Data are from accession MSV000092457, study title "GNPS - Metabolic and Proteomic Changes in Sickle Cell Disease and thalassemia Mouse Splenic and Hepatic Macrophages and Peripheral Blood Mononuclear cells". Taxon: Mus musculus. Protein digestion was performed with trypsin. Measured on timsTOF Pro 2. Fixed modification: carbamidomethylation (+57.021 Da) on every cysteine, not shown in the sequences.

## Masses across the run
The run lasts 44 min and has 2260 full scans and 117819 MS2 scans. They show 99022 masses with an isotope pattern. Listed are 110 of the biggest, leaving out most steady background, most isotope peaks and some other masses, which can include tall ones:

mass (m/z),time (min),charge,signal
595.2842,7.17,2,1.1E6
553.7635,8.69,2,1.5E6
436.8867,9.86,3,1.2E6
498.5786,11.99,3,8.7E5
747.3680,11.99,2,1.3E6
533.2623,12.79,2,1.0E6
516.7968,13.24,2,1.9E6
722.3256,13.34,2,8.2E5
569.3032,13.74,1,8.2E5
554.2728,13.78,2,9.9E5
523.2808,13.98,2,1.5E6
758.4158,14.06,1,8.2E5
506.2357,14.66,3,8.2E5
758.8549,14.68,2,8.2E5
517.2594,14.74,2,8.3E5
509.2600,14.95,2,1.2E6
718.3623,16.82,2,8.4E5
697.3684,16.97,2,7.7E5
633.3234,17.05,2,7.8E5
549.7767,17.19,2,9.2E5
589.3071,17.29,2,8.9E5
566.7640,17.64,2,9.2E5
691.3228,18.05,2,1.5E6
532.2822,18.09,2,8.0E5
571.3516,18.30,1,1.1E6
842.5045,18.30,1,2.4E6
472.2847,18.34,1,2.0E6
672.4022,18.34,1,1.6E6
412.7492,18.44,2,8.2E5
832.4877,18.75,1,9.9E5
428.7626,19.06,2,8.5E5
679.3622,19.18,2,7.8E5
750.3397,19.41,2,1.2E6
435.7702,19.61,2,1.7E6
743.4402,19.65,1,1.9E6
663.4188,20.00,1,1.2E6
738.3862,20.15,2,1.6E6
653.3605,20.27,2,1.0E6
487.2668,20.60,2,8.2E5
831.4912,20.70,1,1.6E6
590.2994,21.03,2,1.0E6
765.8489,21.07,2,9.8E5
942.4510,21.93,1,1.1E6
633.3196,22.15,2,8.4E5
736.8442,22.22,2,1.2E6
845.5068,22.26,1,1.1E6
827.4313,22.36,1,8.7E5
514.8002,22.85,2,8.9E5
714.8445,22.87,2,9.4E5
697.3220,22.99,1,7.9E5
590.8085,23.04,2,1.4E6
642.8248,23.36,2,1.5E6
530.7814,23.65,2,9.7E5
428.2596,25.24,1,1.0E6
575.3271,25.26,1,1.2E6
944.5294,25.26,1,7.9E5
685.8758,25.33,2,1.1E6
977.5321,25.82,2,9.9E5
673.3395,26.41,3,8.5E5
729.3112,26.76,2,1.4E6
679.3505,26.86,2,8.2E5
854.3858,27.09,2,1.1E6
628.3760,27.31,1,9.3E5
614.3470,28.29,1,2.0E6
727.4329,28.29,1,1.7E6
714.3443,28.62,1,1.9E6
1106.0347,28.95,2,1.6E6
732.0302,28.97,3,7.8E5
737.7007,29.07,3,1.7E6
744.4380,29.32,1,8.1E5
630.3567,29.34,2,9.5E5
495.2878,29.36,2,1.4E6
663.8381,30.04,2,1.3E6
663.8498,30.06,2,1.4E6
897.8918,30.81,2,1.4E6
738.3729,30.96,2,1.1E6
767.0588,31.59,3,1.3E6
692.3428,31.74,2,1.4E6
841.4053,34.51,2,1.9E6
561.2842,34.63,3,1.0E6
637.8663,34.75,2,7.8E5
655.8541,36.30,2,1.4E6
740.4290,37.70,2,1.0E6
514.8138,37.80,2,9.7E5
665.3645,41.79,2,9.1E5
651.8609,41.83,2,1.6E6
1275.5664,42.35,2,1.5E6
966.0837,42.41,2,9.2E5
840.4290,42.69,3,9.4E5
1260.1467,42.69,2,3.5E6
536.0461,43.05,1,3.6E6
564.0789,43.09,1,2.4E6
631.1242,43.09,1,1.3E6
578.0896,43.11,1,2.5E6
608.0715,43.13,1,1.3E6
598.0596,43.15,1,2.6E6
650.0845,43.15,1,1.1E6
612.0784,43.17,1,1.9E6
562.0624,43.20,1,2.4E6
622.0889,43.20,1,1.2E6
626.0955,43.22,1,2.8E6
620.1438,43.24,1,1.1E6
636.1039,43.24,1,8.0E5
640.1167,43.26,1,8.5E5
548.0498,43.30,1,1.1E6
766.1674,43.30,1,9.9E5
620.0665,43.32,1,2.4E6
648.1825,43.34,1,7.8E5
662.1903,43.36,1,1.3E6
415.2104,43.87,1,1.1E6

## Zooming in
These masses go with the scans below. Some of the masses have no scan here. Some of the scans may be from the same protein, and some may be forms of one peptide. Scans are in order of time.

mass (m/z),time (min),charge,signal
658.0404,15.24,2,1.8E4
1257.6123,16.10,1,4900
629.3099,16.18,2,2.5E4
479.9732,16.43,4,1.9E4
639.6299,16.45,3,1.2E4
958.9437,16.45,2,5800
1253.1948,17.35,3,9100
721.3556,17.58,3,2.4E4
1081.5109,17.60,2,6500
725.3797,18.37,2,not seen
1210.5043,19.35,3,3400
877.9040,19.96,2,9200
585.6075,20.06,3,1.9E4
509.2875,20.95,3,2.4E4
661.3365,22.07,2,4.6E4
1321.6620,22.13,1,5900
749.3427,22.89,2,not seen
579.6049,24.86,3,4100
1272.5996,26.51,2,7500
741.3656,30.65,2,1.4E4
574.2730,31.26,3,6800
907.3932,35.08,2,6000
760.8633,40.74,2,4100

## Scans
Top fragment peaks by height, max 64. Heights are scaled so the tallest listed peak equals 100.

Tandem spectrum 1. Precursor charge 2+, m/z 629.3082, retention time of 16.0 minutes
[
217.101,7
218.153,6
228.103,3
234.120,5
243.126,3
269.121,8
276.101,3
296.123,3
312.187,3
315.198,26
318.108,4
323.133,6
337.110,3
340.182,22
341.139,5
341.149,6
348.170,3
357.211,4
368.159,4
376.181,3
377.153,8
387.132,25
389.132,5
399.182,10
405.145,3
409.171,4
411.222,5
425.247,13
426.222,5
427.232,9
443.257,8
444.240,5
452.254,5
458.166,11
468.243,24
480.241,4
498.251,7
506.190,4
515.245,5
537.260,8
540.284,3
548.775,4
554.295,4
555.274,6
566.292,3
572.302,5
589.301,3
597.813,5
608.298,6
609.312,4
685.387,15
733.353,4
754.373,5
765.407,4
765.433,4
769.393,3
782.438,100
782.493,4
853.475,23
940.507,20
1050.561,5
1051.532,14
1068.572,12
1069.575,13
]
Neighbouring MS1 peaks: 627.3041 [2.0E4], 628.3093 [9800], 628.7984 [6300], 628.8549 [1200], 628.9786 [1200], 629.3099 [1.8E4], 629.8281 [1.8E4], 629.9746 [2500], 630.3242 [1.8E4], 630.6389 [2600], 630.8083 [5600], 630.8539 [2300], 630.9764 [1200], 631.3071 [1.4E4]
Peak identities: y2 = 218.153 | y3 = 315.198 | b2 = 318.108 | a3 = 377.153 | b3-H2O = 387.132 | b3 = 405.145 | APLE internal = 411.222 | y4-H2O = 425.247 | y4 = 443.257 | b4-H2O = 458.166 | PLEQ internal = 468.243 | y5-H2O = 554.295 | y5-NH3 = 555.274 | y5 = 572.302 | y6 = 685.387 | y7-NH3 = 765.407 | y7 = 782.438 | y8 = 853.475 | y9 = 940.507 | y10-H2O = 1050.561 | y10-NH3 = 1051.532 | y10 = 1068.572 | y10 13C = 1069.575
Top candidate: (+42.01)-M(+15.99)QSAPLEQPAK [high, 99%]
From: Deoxynucleoside triphosphate triphosphohydrolase SAMHD1 (Samhd1, Q60710)

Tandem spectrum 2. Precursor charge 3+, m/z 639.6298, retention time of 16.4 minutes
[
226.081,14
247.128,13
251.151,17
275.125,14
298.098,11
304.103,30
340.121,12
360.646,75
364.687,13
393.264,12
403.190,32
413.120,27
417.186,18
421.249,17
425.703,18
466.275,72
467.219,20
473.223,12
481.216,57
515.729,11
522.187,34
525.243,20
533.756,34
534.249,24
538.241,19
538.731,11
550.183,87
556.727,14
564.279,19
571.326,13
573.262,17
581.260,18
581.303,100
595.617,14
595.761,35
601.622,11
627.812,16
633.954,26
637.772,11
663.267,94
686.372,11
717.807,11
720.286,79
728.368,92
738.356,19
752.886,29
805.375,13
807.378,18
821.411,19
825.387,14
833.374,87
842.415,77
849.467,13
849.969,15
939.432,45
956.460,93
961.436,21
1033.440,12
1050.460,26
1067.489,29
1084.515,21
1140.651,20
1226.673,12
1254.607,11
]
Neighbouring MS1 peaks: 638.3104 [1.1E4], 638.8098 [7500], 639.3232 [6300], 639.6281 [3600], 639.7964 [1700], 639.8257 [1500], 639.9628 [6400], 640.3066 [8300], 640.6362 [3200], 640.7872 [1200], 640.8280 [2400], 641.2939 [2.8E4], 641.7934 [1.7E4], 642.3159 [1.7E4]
Peak identities: HH-CO internal = 247.128 | HL internal = 251.151 | HH internal = 275.125 | CH internal = 298.098 | b6++ = 360.646 | y5++ = 364.687 | b3 = 413.120 | b7++ = 417.186 | y3 = 466.275 | b8++ = 481.216 | a4 = 522.187 | y8-H2O++ = 533.756 | y8-NH3++ = 534.249 | b9++ = 538.241 | b4 = 550.183 | y4-NH3 = 564.279 | y4 = 581.303 | y10++ = 627.812 | prec-NH3+++ = 633.954 | b5 = 663.267 | b12-NH3++ = 717.807 | b6 = 720.286 | y5 = 728.368 | y12++ = 752.886 | a7 = 805.375 | y13++ = 821.411 | y6-NH3 = 825.387 | b7 = 833.374 | y6 = 842.415 | y7-NH3 = 939.432 | y7 = 956.460 | b8 = 961.436 | y8-NH3 = 1067.489 | y8 = 1084.515 | y10 = 1254.607
Top candidate: DCHHLGIQNNFDYKR [high, 99%]
From: Deoxynucleoside triphosphate triphosphohydrolase SAMHD1 (Samhd1, Q60710)

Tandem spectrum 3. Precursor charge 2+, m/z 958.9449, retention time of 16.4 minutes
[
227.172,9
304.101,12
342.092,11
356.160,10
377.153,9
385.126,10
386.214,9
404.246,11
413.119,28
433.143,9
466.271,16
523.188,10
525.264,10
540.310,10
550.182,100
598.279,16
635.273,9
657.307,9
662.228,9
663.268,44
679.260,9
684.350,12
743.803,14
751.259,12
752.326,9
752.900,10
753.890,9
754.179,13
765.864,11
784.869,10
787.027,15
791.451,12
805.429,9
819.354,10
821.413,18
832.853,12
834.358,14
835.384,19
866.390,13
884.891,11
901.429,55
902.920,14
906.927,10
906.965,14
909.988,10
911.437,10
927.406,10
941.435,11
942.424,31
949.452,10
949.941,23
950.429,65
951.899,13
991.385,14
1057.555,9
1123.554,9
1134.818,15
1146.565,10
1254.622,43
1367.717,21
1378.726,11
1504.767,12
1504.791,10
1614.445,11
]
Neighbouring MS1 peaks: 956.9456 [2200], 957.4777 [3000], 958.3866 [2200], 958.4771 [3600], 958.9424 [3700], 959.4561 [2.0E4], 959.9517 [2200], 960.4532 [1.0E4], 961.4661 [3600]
Same neutral mass as scan 2, at another charge and at about the same time. The peaks in common include that scan's b3, b4, b5, y3, y10, y12++ and y13++.
Peak identities: a3 = 385.126 | b3 = 413.119 | y3 = 466.271 | b4 = 550.182 | a5 = 635.273 | b5 = 663.268 | y11++ = 684.350 | y12++ = 752.900 | y13++ = 821.413 | y14++ = 901.429 | prec-H2O++ = 949.941 | prec-NH3++ = 950.429 | y10 = 1254.622 | y11 = 1367.717 | y12 = 1504.767
Top candidate: DCHHLGIQNNFDYKR [fairly high, 90%]
From: Deoxynucleoside triphosphate triphosphohydrolase SAMHD1 (Samhd1, Q60710)

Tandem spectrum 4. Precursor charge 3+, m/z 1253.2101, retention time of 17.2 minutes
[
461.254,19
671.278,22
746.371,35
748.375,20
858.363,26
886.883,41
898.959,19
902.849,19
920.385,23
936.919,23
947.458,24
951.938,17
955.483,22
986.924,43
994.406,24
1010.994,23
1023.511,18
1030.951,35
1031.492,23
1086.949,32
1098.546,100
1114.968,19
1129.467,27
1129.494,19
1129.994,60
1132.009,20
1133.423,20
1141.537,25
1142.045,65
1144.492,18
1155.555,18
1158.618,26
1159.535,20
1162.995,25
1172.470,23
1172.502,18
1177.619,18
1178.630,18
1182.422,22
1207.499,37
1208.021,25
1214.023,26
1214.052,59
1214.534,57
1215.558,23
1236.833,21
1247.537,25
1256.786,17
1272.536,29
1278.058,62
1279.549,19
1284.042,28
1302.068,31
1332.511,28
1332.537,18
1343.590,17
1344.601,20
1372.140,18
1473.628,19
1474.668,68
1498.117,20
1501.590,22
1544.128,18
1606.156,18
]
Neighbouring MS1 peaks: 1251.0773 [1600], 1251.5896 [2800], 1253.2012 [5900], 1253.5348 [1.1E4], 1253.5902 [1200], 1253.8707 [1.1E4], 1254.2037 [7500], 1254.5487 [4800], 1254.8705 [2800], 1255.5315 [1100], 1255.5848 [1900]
Peak identities: y8 = 746.371 | y19++ = 886.883 | b16-NH3++ = 920.385 | y21++ = 986.924 | b20++ = 1114.968 | y24++ = 1129.494 | b22++ = 1207.499 | y13 = 1215.558 | prec-NH3+++ = 1247.537 | y27++ = 1278.058 | b10 = 1332.511 | y14 = 1344.601
Top candidate: KWENEEEEEEPAPTSAEGEGNAEGPDAEAGSASTPR [fairly high, 90%]
From: Voltage-gated hydrogen channel 1 (Hvcn1, Q3U2S8)

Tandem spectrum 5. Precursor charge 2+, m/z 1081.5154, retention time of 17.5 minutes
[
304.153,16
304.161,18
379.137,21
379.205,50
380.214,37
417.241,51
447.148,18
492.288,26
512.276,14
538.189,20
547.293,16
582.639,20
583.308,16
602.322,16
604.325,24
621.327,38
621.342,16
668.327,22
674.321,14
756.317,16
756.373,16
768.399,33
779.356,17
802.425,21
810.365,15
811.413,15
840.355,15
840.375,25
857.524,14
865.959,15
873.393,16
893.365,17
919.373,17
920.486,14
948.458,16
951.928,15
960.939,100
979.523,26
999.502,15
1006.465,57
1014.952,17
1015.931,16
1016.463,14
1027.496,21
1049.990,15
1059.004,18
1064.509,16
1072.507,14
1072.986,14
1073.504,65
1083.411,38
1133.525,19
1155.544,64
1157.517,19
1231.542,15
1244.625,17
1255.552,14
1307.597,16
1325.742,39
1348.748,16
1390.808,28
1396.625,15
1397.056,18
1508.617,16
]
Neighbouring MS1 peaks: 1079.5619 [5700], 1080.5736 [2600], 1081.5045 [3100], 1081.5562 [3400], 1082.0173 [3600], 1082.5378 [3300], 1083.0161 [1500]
Peak identities: y2 = 304.161 | b3 = 379.205 | y3 = 417.241 | b4 = 492.288 | b5 = 621.342 | b6 = 768.399 | b14++ = 873.393 | y15-H2O++ = 951.928 | y15++ = 960.939 | y16-NH3++ = 1016.463 | prec-H2O++ = 1072.507 | prec-NH3++ = 1072.986 | b10 = 1231.542 | y10 = 1307.597
Top candidate: IQHLEFSCSEKEQEIER [high, 99%]
From: Voltage-gated hydrogen channel 1 (Hvcn1, Q3U2S8)

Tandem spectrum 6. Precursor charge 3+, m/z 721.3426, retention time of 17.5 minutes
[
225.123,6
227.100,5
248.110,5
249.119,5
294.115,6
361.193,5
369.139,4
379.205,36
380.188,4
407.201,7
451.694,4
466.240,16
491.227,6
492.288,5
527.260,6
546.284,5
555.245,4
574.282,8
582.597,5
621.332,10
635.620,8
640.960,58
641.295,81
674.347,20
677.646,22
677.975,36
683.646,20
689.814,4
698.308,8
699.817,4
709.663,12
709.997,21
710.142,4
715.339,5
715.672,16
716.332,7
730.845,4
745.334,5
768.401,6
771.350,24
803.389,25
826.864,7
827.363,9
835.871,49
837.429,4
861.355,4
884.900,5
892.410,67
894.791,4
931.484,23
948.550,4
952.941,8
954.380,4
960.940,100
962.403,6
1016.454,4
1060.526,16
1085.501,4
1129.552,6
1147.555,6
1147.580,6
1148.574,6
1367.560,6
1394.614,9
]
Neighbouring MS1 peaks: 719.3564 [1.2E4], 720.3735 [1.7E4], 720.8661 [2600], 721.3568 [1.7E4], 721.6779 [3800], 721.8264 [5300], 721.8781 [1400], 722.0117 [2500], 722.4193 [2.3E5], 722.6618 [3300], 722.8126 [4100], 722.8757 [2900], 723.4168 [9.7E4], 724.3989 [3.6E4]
The same neutral mass as scan 5, at another charge and at about the same time. Recurring here: that scan's b3, b4, b5, b6 and y15++.
Peak identities: b2-NH3 = 225.123 | b3-H2O = 361.193 | b3 = 379.205 | y7++ = 466.240 | b4 = 492.288 | HLEF internal = 527.260 | y4 = 546.284 | y9++ = 574.282 | b5 = 621.332 | y15+++ = 640.960 | y15+++ 13C = 641.295 | y5 = 674.347 | y16+++ = 683.646 | prec-H2O+++ = 715.339 | prec-NH3+++ = 715.672 | b6 = 768.401 | y12++ = 771.350 | y6 = 803.389 | y13-H2O++ = 826.864 | y13-NH3++ = 827.363 | y13++ = 835.871 | b7-H2O = 837.429 | y14++ = 892.410 | y7 = 931.484 | y15++ = 960.940 | y16-NH3++ = 1016.454 | y8 = 1060.526 | y9-H2O = 1129.552 | y9 = 1147.555 | y11 = 1394.614
Top candidate: IQHLEFSCSEKEQEIER [high, 99%]
From: Voltage-gated hydrogen channel 1 (Hvcn1, Q3U2S8)

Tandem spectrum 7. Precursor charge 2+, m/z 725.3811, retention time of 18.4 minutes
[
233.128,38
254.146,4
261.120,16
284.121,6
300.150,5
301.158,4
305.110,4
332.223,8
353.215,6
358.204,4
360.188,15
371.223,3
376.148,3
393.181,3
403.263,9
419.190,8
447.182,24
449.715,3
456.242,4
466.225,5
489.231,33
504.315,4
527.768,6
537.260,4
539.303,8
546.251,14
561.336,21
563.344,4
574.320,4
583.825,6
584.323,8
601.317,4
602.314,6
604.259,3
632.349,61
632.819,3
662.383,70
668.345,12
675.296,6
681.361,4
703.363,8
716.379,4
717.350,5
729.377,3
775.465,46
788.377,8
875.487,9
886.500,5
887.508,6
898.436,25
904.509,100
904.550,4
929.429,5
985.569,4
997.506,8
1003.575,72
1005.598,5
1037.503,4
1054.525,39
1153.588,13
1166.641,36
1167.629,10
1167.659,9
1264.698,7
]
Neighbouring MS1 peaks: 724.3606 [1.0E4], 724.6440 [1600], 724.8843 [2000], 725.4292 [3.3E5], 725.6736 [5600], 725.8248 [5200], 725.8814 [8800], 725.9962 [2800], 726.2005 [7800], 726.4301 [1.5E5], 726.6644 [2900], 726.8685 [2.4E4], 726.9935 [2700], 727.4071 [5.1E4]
Peak identities: PY-CO internal = 233.128 | PY internal = 261.120 | b3 = 284.121 | y3 = 332.223 | PYV internal = 360.188 | DPY internal = 376.148 | y4 = 403.263 | a4 = 419.190 | b4 = 447.182 | PYVE internal = 489.231 | y5 = 504.315 | b5 = 546.251 | y6 = 561.336 | y11++ = 583.825 | y11++ 13C = 584.323 | PYVEI internal = 602.314 | y12++ = 632.349 | y7 = 662.383 | b6 = 675.296 | y13-NH3++ = 681.361 | PYVEIT internal = 703.363 | prec-H2O++ = 716.379 | y8 = 775.465 | b7 = 788.377 | y9-H2O = 886.500 | y9 = 904.509 | y10-H2O = 985.569 | y10 = 1003.575 | y11 = 1166.641
Top candidate: ADPYVEITGTAGKK [high, 99%]
From: Deoxynucleoside triphosphate triphosphohydrolase SAMHD1 (Samhd1, Q60710)

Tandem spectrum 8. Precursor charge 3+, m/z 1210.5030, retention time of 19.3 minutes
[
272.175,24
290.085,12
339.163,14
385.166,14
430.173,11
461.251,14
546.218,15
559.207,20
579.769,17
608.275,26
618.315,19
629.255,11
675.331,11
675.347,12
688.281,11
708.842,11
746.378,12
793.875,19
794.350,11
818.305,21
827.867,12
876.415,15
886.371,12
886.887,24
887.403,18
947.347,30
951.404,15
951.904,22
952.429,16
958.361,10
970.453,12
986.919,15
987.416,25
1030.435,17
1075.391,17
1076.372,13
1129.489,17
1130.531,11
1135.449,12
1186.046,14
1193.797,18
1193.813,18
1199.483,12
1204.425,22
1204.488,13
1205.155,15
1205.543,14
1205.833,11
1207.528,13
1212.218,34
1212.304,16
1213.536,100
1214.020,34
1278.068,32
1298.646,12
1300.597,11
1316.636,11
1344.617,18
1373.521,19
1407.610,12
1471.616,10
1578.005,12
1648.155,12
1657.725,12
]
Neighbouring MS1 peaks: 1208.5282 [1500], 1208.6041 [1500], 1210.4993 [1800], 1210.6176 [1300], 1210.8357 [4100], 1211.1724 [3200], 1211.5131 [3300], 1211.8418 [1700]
Relative to scan 4, this peptide measures about 128.12 Da lighter. The peaks in common include that scan's y8, y14, y19++, y21++, y24++ and y27++.
Peak identities: y2 = 272.175 | b3 = 430.173 | b4 = 559.207 | y12++ = 579.769 | y13++ = 608.275 | y6 = 618.315 | y7 = 675.347 | y8 = 746.378 | y19++ = 886.887 | y20++ = 951.404 | y20++ 13C = 951.904 | y21++ = 986.919 | y21++ 13C = 987.416 | y22++ = 1030.435 | b8 = 1075.391 | y24++ = 1129.489 | b9 = 1204.425 | prec-H2O+++ = 1204.488 | y26++ = 1213.536 | y27++ = 1278.068 | y14 = 1344.617 | y30++ = 1471.616
Top candidate: WENEEEEEEPAPTSAEGEGNAEGPDAEAGSASTPR [high, 99%]
From: Voltage-gated hydrogen channel 1 (Hvcn1, Q3U2S8)

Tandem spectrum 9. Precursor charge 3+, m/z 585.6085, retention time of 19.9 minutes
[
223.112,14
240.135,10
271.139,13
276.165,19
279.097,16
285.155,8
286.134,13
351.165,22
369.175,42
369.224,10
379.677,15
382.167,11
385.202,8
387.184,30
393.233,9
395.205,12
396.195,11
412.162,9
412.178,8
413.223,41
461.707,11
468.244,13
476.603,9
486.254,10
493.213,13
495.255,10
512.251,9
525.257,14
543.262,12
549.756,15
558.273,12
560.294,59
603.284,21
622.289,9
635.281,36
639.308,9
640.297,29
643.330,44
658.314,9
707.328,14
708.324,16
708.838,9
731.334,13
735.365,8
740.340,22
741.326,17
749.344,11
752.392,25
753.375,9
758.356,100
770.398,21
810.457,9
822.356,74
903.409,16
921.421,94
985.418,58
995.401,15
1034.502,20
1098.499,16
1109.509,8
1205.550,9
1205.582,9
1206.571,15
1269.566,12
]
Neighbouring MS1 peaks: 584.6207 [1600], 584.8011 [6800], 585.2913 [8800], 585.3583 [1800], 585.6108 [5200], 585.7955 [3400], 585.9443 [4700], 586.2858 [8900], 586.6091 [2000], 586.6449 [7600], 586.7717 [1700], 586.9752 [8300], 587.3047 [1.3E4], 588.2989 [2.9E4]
Peak identities: b2-H2O = 240.135 | VGN internal = 271.139 | y2 = 276.165 | YD internal = 279.097 | GNL internal = 285.155 | b3-H2O = 369.175 | b3 = 387.184 | y3-NH3 = 396.195 | y3 = 413.223 | b4-H2O = 468.244 | b4 = 486.254 | y7++ = 493.213 | b5-H2O = 525.257 | y4-NH3 = 543.262 | y8++ = 549.756 | y4 = 560.294 | y10-CH4SO++ = 603.284 | y10++ = 635.281 | b6-H2O = 639.308 | b6-NH3 = 640.297 | y5-CH4SO = 643.330 | y5 = 707.328 | b12-H2O++ = 731.334 | b12++ = 740.340 | y12++ = 749.344 | b7-H2O = 752.392 | b7-NH3 = 753.375 | y6-CH4SO = 758.356 | b7 = 770.398 | y6 = 822.356 | y7-CH4SO = 921.421 | y7 = 985.418 | y8-CH4SO = 1034.502 | y8 = 1098.499 | y10 = 1269.566
Top candidate: EKEVGNLYDM(+15.99)FHTR [high, 99%]
From: Deoxynucleoside triphosphate triphosphohydrolase SAMHD1 (Samhd1, Q60710)

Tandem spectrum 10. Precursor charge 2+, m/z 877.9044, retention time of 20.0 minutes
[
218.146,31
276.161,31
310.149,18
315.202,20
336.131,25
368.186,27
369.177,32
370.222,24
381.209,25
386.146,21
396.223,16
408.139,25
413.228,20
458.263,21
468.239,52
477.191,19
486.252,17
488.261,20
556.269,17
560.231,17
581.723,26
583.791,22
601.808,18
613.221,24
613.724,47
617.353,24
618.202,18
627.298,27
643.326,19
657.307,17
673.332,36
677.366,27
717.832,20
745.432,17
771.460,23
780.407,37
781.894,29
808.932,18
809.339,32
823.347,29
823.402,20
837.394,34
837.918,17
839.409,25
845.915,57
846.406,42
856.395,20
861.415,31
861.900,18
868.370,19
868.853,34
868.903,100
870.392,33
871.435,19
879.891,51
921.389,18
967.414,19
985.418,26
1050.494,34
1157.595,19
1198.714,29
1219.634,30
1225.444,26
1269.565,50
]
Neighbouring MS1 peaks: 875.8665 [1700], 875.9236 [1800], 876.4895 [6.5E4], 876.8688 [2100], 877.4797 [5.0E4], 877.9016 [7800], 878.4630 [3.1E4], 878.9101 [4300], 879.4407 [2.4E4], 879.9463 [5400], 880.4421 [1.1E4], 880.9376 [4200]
The same neutral mass as scan 9, in a different charge state and at about the same time. Recurring here: that scan's b4, y2, y3, y7 and y10.
Peak identities: y2 = 276.161 | b3-H2O = 369.177 | y3 = 413.228 | a4 = 458.263 | b4-H2O = 468.239 | b4 = 486.252 | y5-CH4SO = 643.326 | prec-CH4SO++ = 845.915 | prec-H2O++ = 868.903 | y7-H2O = 967.414 | y7 = 985.418 | y10 = 1269.565
Top candidate: EKEVGNLYDM(+15.99)FHTR [fairly high, 90%]
From: Deoxynucleoside triphosphate triphosphohydrolase SAMHD1 (Samhd1, Q60710)

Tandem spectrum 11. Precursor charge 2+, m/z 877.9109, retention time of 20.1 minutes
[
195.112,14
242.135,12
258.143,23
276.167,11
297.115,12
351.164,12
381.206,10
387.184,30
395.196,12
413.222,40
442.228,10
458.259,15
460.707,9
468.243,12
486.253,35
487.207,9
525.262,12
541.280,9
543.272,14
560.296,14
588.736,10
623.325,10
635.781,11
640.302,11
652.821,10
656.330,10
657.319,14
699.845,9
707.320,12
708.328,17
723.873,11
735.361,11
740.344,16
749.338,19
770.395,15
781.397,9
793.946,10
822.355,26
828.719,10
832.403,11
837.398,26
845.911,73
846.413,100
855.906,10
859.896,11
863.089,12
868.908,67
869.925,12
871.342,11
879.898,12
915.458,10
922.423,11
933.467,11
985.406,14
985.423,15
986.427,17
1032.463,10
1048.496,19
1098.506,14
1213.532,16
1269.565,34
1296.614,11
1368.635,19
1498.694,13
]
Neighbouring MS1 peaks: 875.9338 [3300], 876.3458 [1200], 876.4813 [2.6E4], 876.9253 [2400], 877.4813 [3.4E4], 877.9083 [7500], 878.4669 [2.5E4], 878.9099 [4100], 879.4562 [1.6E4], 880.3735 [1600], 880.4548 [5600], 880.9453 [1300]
The same neutral mass as scan 9, in a different charge state and at about the same time. The peaks in common include that scan's y3, y4, y5, y6, y7, y8, y10 and y12++.
Peak identities: b2 = 258.143 | y2 = 276.167 | b3 = 387.184 | y3 = 413.222 | a4 = 458.259 | b4-H2O = 468.243 | b4 = 486.253 | b5-H2O = 525.262 | b5 = 543.272 | y4 = 560.296 | b6-NH3 = 640.302 | b6 = 657.319 | y5 = 707.320 | b12++ = 740.344 | y12++ = 749.338 | b7 = 770.395 | y6 = 822.355 | prec-CH4SO++ = 845.911 | prec-CH4SO++ 13C = 846.413 | prec-H2O++ = 868.908 | b8-H2O = 915.458 | b8 = 933.467 | y7 = 985.423 | y7 13C = 986.427 | b9 = 1048.496 | y8 = 1098.506 | y10 = 1269.565 | y11 = 1368.635
Top candidate: EKEVGNLYDM(+15.99)FHTR [high, 99%]
From: Deoxynucleoside triphosphate triphosphohydrolase SAMHD1 (Samhd1, Q60710)

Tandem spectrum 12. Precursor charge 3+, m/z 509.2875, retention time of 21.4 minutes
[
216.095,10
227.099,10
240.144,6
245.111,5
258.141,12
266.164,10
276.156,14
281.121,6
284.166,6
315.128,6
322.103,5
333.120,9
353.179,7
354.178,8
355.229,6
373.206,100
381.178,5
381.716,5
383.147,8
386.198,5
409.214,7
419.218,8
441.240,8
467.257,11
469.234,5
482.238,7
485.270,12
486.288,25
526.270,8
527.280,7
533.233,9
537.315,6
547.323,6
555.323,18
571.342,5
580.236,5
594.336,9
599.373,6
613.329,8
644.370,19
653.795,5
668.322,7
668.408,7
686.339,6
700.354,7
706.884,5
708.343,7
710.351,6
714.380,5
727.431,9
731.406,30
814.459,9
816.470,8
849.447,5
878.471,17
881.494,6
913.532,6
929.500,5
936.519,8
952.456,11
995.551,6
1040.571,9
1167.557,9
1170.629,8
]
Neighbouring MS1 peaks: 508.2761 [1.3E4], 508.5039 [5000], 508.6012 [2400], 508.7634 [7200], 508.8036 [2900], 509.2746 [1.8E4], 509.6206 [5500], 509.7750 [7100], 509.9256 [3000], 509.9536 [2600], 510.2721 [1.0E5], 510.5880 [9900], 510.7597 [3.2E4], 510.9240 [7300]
Peak identities: y2-H2O = 258.141 | y2 = 276.156 | y3 = 373.206 | KEQ internal = 386.198 | b4-H2O = 467.257 | b4 = 485.270 | y4 = 486.288 | y5 = 599.373 | b5 = 613.329 | y12++ = 706.884 | y6 = 727.431 | y7 = 814.459 | y8 = 913.532 | b9 = 1040.571 | y10 = 1170.629
Top candidate: INKEQVSQLLPEK [high, 99%]
From: Deoxynucleoside triphosphate triphosphohydrolase SAMHD1 (Samhd1, Q60710)
Likely interfering peptide: LTFDSSFSPNTGKK, charge 3, m/z 510.26; its peaks: y6 = 644.370 | y7 = 731.406 | y8 = 878.471 | y11 = 1167.557

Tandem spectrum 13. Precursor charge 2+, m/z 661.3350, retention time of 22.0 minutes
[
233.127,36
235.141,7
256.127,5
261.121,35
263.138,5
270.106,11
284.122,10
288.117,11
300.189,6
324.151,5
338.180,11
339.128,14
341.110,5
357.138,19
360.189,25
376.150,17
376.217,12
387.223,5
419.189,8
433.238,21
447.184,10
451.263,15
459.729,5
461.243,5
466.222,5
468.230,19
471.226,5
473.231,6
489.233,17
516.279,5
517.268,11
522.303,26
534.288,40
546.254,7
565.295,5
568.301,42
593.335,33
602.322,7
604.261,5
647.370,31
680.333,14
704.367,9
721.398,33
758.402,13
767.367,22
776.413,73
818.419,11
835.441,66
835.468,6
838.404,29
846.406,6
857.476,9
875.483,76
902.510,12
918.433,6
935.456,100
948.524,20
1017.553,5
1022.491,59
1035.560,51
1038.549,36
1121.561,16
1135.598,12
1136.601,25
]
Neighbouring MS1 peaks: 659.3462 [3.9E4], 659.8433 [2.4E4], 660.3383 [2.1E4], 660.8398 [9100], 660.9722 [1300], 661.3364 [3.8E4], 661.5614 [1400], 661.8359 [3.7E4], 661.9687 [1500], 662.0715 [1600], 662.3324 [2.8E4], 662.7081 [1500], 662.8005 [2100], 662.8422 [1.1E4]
Relative to scan 7, this peptide measures about 128.09 Da lighter. Shared peaks include scan 7's b3, b4 and b5. Moved by the same mass: scan 7's y5 to 376.217 (y4 here), y6 to 433.238 (y5 here), y7 to 534.288 (y6 here), y8 to 647.370 (y7 here), y9 to 776.413 (y8 here).
Peak identities: a3 = 256.127 | b3 = 284.122 | PYV internal = 360.189 | DPY internal = 376.150 | y4 = 376.217 | a4 = 419.189 | y5 = 433.238 | b4 = 447.184 | PYVE internal = 489.233 | y6-H2O = 516.279 | y6-NH3 = 517.268 | y6 = 534.288 | b5 = 546.254 | y11++ = 568.301 | y7 = 647.370 | y8-H2O = 758.402 | y8 = 776.413 | y9-H2O = 857.476 | y9 = 875.483 | y10 = 1038.549 | y11 = 1135.598
Top candidate: ADPYVEITGTAGK [high, 99%]
From: Deoxynucleoside triphosphate triphosphohydrolase SAMHD1 (Samhd1, Q60710)
Likely interfering peptide: DATSLNQAALYR, charge 2, m/z 661.83; its peaks: b3 = 288.117 | y2 = 338.180 | y3 = 451.263 | y4 = 522.303 | y5 = 593.335 | y6 = 721.398 | y7 = 835.441 | y8 = 948.524 | y9 = 1035.560 | y10 = 1136.601

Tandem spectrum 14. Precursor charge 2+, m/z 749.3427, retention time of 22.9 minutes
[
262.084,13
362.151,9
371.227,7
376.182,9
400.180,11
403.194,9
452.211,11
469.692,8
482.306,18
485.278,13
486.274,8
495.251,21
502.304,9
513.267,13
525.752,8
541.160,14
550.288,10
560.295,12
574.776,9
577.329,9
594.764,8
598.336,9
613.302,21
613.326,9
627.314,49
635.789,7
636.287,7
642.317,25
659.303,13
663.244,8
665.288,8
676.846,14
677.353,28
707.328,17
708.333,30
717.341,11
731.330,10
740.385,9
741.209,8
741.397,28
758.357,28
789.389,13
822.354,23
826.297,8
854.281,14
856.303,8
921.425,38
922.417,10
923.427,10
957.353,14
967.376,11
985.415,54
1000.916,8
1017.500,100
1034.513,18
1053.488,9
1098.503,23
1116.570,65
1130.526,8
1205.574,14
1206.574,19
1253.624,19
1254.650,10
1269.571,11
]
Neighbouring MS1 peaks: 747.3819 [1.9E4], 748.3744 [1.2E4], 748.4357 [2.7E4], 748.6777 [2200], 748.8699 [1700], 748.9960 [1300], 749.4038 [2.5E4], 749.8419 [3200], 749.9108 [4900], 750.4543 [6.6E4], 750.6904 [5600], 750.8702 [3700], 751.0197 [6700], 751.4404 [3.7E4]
Against scan 9, the neutral mass is about 257.13 Da lighter. The peaks in common include that scan's y4, y5, y6, y7, y8 and y10. Shifted by that mass: that scan's b7 to 513.267 (b5 here).
Peak identities: b4 = 400.180 | b5-H2O = 495.251 | b5 = 513.267 | y4 = 560.295 | b6-NH3 = 659.303 | y5 = 707.328 | prec-CH4SO++ = 717.341 | y6-CH4SO = 758.357 | y6 = 822.354 | y7-CH4SO = 921.425 | y7 = 985.415 | y8 = 1098.503 | y10-CH4SO = 1205.574 | y10-CH4SO 13C = 1206.574 | y10 = 1269.571
Top candidate: EVGNLYDM(+15.99)FHTR [high, 99%]
From: Deoxynucleoside triphosphate triphosphohydrolase SAMHD1 (Samhd1, Q60710)
Likely interfering peptide: RENLEFIDVHVK, charge 2, m/z 749.90; its peaks: y4 = 482.306 | b5 = 642.317 | b6 = 789.389 | b8 = 1017.500 | b9 = 1116.570 | b10 = 1253.624

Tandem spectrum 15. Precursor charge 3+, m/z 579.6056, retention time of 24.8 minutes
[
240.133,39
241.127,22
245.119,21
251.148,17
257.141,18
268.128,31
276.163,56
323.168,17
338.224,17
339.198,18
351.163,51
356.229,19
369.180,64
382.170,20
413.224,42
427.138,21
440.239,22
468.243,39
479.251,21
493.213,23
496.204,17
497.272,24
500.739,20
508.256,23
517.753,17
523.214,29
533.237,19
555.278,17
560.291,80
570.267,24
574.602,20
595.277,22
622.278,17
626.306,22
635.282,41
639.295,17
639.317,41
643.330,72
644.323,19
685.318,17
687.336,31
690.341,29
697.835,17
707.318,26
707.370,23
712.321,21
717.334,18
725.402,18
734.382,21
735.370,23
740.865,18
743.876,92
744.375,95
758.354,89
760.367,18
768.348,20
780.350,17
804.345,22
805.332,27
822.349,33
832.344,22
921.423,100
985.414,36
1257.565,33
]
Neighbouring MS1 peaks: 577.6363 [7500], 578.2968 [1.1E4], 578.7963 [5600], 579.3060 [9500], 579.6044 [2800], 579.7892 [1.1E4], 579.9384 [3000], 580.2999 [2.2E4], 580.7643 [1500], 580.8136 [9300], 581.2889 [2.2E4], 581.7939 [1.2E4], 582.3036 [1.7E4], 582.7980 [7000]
Compared with scan 10, this peptide measures about 18.00 Da lighter. The peaks in common include that scan's y2, y3 and y7. Shifted by that mass: that scan's b4 to 468.243.
Peak identities: b2 = 240.133 | y2 = 276.163 | b3-H2O = 351.163 | b3 = 369.180 | y3 = 413.224 | b4 = 468.243 | y7++ = 493.213 | y4 = 560.291 | b6-NH3 = 622.278 | y10++ = 635.282 | b6 = 639.317 | y5-CH4SO = 643.330 | y5 = 707.318 | b7-H2O = 734.382 | b7-NH3 = 735.370 | y6-CH4SO = 758.354 | y6-H2O = 804.345 | y6-NH3 = 805.332 | y6 = 822.349 | y7-CH4SO = 921.423 | y7 = 985.414
Top candidate: (-18.01)-EKEVGNLYDM(+15.99)FHTR [medium, 65%] / something else [very low, 35%]
From: Deoxynucleoside triphosphate triphosphohydrolase SAMHD1 (Samhd1, Q60710), if the peptide is right

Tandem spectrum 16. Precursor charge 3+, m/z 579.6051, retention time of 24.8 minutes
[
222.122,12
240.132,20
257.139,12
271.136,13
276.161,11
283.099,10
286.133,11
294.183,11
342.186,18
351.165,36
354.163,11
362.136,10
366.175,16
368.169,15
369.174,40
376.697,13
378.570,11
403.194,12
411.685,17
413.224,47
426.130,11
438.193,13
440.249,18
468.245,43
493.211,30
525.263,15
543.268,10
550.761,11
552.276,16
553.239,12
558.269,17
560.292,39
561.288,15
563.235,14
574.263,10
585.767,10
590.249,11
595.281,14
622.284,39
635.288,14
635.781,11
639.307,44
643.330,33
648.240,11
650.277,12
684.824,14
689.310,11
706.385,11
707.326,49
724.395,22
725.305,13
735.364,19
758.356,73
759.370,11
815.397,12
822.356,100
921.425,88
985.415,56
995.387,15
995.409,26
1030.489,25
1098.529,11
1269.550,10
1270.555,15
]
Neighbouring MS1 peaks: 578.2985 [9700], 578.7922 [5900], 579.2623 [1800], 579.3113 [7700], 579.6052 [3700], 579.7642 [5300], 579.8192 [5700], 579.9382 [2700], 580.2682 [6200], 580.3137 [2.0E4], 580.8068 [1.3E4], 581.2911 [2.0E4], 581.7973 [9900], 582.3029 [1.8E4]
Against scan 10, this peptide measures about 18.00 Da lighter. The peaks in common include scan 10's y2, y3, y7 and y10. Moved by the same mass: that scan's b4 to 468.245.
Peak identities: b2-H2O = 222.122 | b2 = 240.132 | VGN internal = 271.136 | y2 = 276.161 | b3-H2O = 351.165 | y5++ = 354.163 | b3 = 369.174 | b7++ = 376.697 | y6++ = 411.685 | y3 = 413.224 | YDM(+15.99) internal = 426.130 | a4 = 440.249 | b4 = 468.245 | y7++ = 493.211 | b5 = 525.263 | y4-NH3 = 543.268 | prec-CH4SO+++ = 558.269 | y4 = 560.292 | b6-NH3 = 622.284 | y10++ = 635.288 | b6 = 639.307 | y5-CH4SO = 643.330 | y11++ = 684.824 | y5-H2O = 689.310 | y5 = 707.326 | b7-NH3 = 735.364 | y6-CH4SO = 758.356 | y6 = 822.356 | y7 = 985.415 | b9 = 1030.489 | y10 = 1269.550 | y10 13C = 1270.555
Top candidate: (-18.01)-EKEVGNLYDM(+15.99)FHTR [medium, 70%] / something else [very low, 30%]
From: Deoxynucleoside triphosphate triphosphohydrolase SAMHD1 (Samhd1, Q60710), if the peptide is right

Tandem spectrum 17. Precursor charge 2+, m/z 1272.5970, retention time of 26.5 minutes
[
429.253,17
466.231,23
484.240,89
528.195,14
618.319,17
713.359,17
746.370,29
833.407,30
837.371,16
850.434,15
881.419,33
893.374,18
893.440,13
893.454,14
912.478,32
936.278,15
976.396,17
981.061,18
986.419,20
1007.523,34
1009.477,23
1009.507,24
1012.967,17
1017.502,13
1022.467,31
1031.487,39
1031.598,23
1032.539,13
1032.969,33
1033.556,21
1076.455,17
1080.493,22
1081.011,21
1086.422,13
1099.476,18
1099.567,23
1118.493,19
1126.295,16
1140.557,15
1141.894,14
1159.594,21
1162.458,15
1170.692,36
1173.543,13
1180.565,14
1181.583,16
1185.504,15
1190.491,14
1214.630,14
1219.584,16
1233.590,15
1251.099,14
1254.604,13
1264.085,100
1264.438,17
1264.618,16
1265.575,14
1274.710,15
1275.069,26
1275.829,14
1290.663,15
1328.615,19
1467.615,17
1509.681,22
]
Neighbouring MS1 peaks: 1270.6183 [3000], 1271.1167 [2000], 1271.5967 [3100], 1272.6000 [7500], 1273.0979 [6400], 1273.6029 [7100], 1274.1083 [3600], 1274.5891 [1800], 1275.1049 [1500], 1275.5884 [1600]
Peak identities: b5-H2O = 466.231 | b5 = 484.240 | y5 = 618.319 | y6 = 746.370 | b9 = 850.434 | y7 = 893.454 | b11-H2O = 1017.502 | y19-NH3++ = 1022.467 | y22++ = 1173.543 | prec-NH3++ = 1264.085 | y13 = 1509.681
Top candidate: TPPSTPPATANLSADDDFQNTDLR [fairly high, 90%]
From: Deoxynucleoside triphosphate triphosphohydrolase SAMHD1 (Samhd1, Q60710)

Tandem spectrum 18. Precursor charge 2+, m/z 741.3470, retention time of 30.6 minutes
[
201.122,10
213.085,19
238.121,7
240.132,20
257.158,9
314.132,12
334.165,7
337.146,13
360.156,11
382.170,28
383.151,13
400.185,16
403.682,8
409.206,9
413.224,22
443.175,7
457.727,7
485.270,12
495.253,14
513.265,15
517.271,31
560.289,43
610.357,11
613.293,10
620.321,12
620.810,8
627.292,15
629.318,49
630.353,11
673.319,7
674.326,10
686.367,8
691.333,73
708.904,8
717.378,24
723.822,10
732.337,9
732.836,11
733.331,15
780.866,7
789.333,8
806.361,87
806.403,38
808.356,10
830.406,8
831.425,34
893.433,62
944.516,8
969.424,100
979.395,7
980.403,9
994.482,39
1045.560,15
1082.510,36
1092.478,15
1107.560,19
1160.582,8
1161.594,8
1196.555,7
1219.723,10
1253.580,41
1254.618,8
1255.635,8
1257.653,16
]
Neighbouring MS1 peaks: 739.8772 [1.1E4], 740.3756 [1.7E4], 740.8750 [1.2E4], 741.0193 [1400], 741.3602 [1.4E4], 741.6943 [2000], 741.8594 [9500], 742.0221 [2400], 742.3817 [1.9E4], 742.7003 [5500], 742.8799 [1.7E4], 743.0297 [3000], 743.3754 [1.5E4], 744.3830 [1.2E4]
Against scan 14, this peptide measures about 15.99 Da lighter. The peaks in common include that scan's b4, b5 and y4. Shifted by that mass: scan 14's y5 to 691.333, y6 to 806.361, y7 to 969.424, y8 to 1082.510, y10 to 1253.580.
Peak identities: a2 = 201.122 | b4-H2O = 382.170 | b4-NH3 = 383.151 | b4 = 400.185 | y6++ = 403.682 | y3 = 413.224 | a5 = 485.270 | b5-H2O = 495.253 | b5 = 513.265 | y4 = 560.289 | y10++ = 627.292 | y5-H2O = 673.319 | y5 = 691.333 | prec-H2O++ = 732.337 | prec-NH3++ = 732.836 | prec-NH3++ 13C = 733.331 | y6-NH3 = 789.333 | y6 = 806.361 | y7 = 969.424 | y8 = 1082.510 | y9 = 1196.555 | y10 = 1253.580
Top candidate: EVGNLYDMFHTR [high, 99%]
From: Deoxynucleoside triphosphate triphosphohydrolase SAMHD1 (Samhd1, Q60710)

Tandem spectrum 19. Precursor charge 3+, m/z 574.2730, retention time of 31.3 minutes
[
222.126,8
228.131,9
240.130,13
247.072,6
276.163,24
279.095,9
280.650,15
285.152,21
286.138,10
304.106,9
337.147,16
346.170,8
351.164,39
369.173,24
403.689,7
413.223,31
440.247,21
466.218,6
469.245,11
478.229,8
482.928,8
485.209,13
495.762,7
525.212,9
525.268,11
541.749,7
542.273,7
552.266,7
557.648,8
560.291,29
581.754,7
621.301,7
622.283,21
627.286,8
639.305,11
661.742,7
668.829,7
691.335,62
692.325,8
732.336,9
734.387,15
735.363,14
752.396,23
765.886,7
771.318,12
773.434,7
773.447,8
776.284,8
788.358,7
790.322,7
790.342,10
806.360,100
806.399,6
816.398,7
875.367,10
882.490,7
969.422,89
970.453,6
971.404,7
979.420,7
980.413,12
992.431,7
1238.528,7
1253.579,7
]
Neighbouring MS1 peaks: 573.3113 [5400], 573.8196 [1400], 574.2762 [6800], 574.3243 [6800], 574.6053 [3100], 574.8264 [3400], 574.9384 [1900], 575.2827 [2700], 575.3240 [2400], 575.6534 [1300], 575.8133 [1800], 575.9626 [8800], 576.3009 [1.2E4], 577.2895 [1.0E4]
Against scan 9, the neutral mass is about 34.01 Da lighter. Shared peaks include that scan's y2, y3 and y4. Shifted by that mass, divided by the ion's charge: scan 9's y12++ to 732.336.
Peak identities: NL internal = 228.131 | b2-H2O = 240.130 | DM internal = 247.072 | y2 = 276.163 | YD internal = 279.095 | y4++ = 280.650 | GNL internal = 285.152 | y5++ = 346.170 | b3-H2O = 351.164 | b3 = 369.173 | y6++ = 403.689 | y3 = 413.223 | y7++ = 485.209 | b5 = 525.268 | y8++ = 541.749 | y4-H2O = 542.273 | y4 = 560.291 | b6-H2O = 621.301 | b6-NH3 = 622.283 | y10++ = 627.286 | b6 = 639.305 | y5 = 691.335 | y12++ = 732.336 | b7-H2O = 734.387 | b7-NH3 = 735.363 | b7 = 752.396 | y6-H2O = 788.358 | y6 = 806.360 | y7 = 969.422 | y10 = 1253.579
Top candidate: EKE(-18.01)VGNLYDMFHTR [medium, 75%] / E(-18.01)KEVGNLYDMFHTR [very low, 15%]
Too few site-determining ions to place the modification firmly.
From: Deoxynucleoside triphosphate triphosphohydrolase SAMHD1 (Samhd1, Q60710)

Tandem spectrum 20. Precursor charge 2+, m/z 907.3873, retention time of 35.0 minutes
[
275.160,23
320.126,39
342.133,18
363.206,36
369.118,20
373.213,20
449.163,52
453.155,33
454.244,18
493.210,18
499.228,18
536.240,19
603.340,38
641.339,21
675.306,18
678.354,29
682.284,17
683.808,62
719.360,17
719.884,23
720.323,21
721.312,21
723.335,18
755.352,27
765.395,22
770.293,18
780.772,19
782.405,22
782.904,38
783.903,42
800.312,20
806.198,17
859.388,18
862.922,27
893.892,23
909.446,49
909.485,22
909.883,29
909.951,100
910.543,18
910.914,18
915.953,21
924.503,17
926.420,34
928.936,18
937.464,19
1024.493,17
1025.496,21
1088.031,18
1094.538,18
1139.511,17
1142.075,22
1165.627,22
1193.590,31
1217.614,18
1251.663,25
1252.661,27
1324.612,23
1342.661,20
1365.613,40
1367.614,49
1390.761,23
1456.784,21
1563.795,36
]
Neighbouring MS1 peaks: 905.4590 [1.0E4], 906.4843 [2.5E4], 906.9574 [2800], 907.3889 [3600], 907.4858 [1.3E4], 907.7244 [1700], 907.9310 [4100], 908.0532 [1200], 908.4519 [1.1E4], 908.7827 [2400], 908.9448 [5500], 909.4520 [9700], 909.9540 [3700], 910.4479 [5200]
Peak identities: b2 = 320.126 | b3 = 449.163 | y5 = 678.354 | y6 = 765.395 | y8 = 1024.493 | y8 13C = 1025.496 | y9 = 1139.511 | y11 = 1365.613
Top candidate: TW(+31.99)EPEDVCSFLENR [low, 40%] / something else [low, 60%]
From: Deoxynucleoside triphosphate triphosphohydrolase SAMHD1 (Samhd1, Q60710), if the peptide is right

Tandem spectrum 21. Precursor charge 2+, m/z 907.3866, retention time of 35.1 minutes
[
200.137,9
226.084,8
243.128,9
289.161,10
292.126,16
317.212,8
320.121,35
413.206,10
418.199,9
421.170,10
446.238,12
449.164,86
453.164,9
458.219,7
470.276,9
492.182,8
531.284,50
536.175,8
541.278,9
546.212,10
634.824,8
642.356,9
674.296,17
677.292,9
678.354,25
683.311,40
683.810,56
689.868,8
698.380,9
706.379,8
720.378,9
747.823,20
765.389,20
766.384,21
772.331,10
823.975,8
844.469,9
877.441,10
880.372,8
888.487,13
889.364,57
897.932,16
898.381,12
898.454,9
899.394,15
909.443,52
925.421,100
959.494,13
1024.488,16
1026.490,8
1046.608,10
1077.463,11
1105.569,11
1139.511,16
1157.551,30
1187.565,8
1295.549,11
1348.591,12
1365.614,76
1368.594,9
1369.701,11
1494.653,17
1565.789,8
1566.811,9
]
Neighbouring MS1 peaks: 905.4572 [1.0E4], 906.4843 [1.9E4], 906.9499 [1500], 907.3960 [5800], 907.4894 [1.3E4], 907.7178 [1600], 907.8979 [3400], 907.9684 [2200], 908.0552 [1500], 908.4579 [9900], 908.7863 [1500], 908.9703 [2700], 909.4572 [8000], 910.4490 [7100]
Peak identities: y2 = 289.161 | a2 = 292.126 | b2 = 320.121 | y3 = 418.199 | a3 = 421.170 | b3 = 449.164 | y4 = 531.284 | b4 = 546.212 | y11-H2O++ = 674.296 | y5 = 678.354 | y11++ = 683.311 | y11++ 13C = 683.810 | y12++ = 747.823 | y6 = 765.389 | b7 = 889.364 | prec-H2O++ = 898.381 | y7 = 925.421 | y8 = 1024.488 | y9 = 1139.511 | y11-NH3 = 1348.591 | y11 = 1365.614 | y12 = 1494.653
Top candidate: TW(+31.99)EPEDVCSFLENR [fairly high, 90%]
From: Deoxynucleoside triphosphate triphosphohydrolase SAMHD1 (Samhd1, Q60710)

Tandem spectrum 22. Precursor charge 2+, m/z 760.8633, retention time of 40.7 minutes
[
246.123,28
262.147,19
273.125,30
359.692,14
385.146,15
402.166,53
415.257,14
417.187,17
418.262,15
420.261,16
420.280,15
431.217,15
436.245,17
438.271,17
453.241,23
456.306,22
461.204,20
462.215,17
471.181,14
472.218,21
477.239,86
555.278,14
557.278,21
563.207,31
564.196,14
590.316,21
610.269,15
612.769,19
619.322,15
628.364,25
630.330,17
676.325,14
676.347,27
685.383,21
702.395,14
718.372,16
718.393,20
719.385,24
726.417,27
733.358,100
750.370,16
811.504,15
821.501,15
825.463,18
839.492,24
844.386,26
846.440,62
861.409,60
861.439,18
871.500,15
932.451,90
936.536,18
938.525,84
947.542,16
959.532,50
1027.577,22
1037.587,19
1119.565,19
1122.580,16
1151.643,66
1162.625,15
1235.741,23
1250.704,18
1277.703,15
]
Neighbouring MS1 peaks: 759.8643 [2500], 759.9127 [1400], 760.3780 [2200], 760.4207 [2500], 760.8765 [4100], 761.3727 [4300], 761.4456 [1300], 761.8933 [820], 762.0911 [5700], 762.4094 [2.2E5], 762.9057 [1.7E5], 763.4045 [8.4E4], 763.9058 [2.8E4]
Peak identities: y2 = 262.147 | b2 = 273.125 | y6++ = 359.692 | b3 = 402.166 | y4 = 477.239 | y5 = 590.316 | y6 = 718.393 | y7 = 846.440 | y8 = 959.532 | y9 = 1119.565
Top candidate: (+27.99)-MIECIQQLSQSR [fairly high, 85%] / something else [very low, 15%]
From: Deoxynucleoside triphosphate triphosphohydrolase SAMHD1 (Samhd1, Q60710)

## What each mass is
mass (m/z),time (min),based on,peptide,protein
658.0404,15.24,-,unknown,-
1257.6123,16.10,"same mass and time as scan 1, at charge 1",(+42.01)-M(+15.99)QSAPLEQPAK,Samhd1
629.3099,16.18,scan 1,(+42.01)-M(+15.99)QSAPLEQPAK,Samhd1
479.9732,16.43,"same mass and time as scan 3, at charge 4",DCHHLGIQNNFDYKR,Samhd1
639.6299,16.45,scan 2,DCHHLGIQNNFDYKR,Samhd1
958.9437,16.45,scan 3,DCHHLGIQNNFDYKR,Samhd1
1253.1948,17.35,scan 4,KWENEEEEEEPAPTSAEGEGNAEGPDAEAGSASTPR,Hvcn1
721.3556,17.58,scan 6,IQHLEFSCSEKEQEIER,Hvcn1
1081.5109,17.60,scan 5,IQHLEFSCSEKEQEIER,Hvcn1
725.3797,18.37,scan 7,ADPYVEITGTAGKK,Samhd1
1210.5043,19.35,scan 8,WENEEEEEEPAPTSAEGEGNAEGPDAEAGSASTPR,Hvcn1
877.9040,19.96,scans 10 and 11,EKEVGNLYDM(+15.99)FHTR,Samhd1
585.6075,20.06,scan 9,EKEVGNLYDM(+15.99)FHTR,Samhd1
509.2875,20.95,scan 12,INKEQVSQLLPEK,Samhd1
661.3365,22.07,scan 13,ADPYVEITGTAGK,Samhd1
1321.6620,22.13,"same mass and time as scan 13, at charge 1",ADPYVEITGTAGK,Samhd1
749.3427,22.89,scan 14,EVGNLYDM(+15.99)FHTR,Samhd1
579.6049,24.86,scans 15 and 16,(-18.01)-EKEVGNLYDM(+15.99)FHTR (uncertain),"Samhd1, if the peptide is right"
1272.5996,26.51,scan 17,TPPSTPPATANLSADDDFQNTDLR,Samhd1
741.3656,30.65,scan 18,EVGNLYDMFHTR,Samhd1
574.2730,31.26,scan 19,EKE(-18.01)VGNLYDMFHTR (site uncertain),Samhd1
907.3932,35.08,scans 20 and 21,TW(+31.99)EPEDVCSFLENR,Samhd1
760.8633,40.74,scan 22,(+27.99)-MIECIQQLSQSR,Samhd1

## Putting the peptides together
- Scans 1, 2, 3, 7, 9, 10, 11, 12, 13, 14, 17, 18, 19, 21 and 22: 10 peptides of Deoxynucleoside triphosphate triphosphohydrolase SAMHD1 (Samhd1, Q60710). These scans cover residues 32-42, 52-89, 132-143, 351-365, 396-409, 436-449 and 574-586 of its 658 residues. Scans 15, 16 and 20 may belong here too.
- Scans 4, 5, 6 and 8: 3 peptides of Voltage-gated hydrogen channel 1 (Hvcn1, Q3U2S8). These scans cover residues 44-79 and 238-254 of its 269 residues.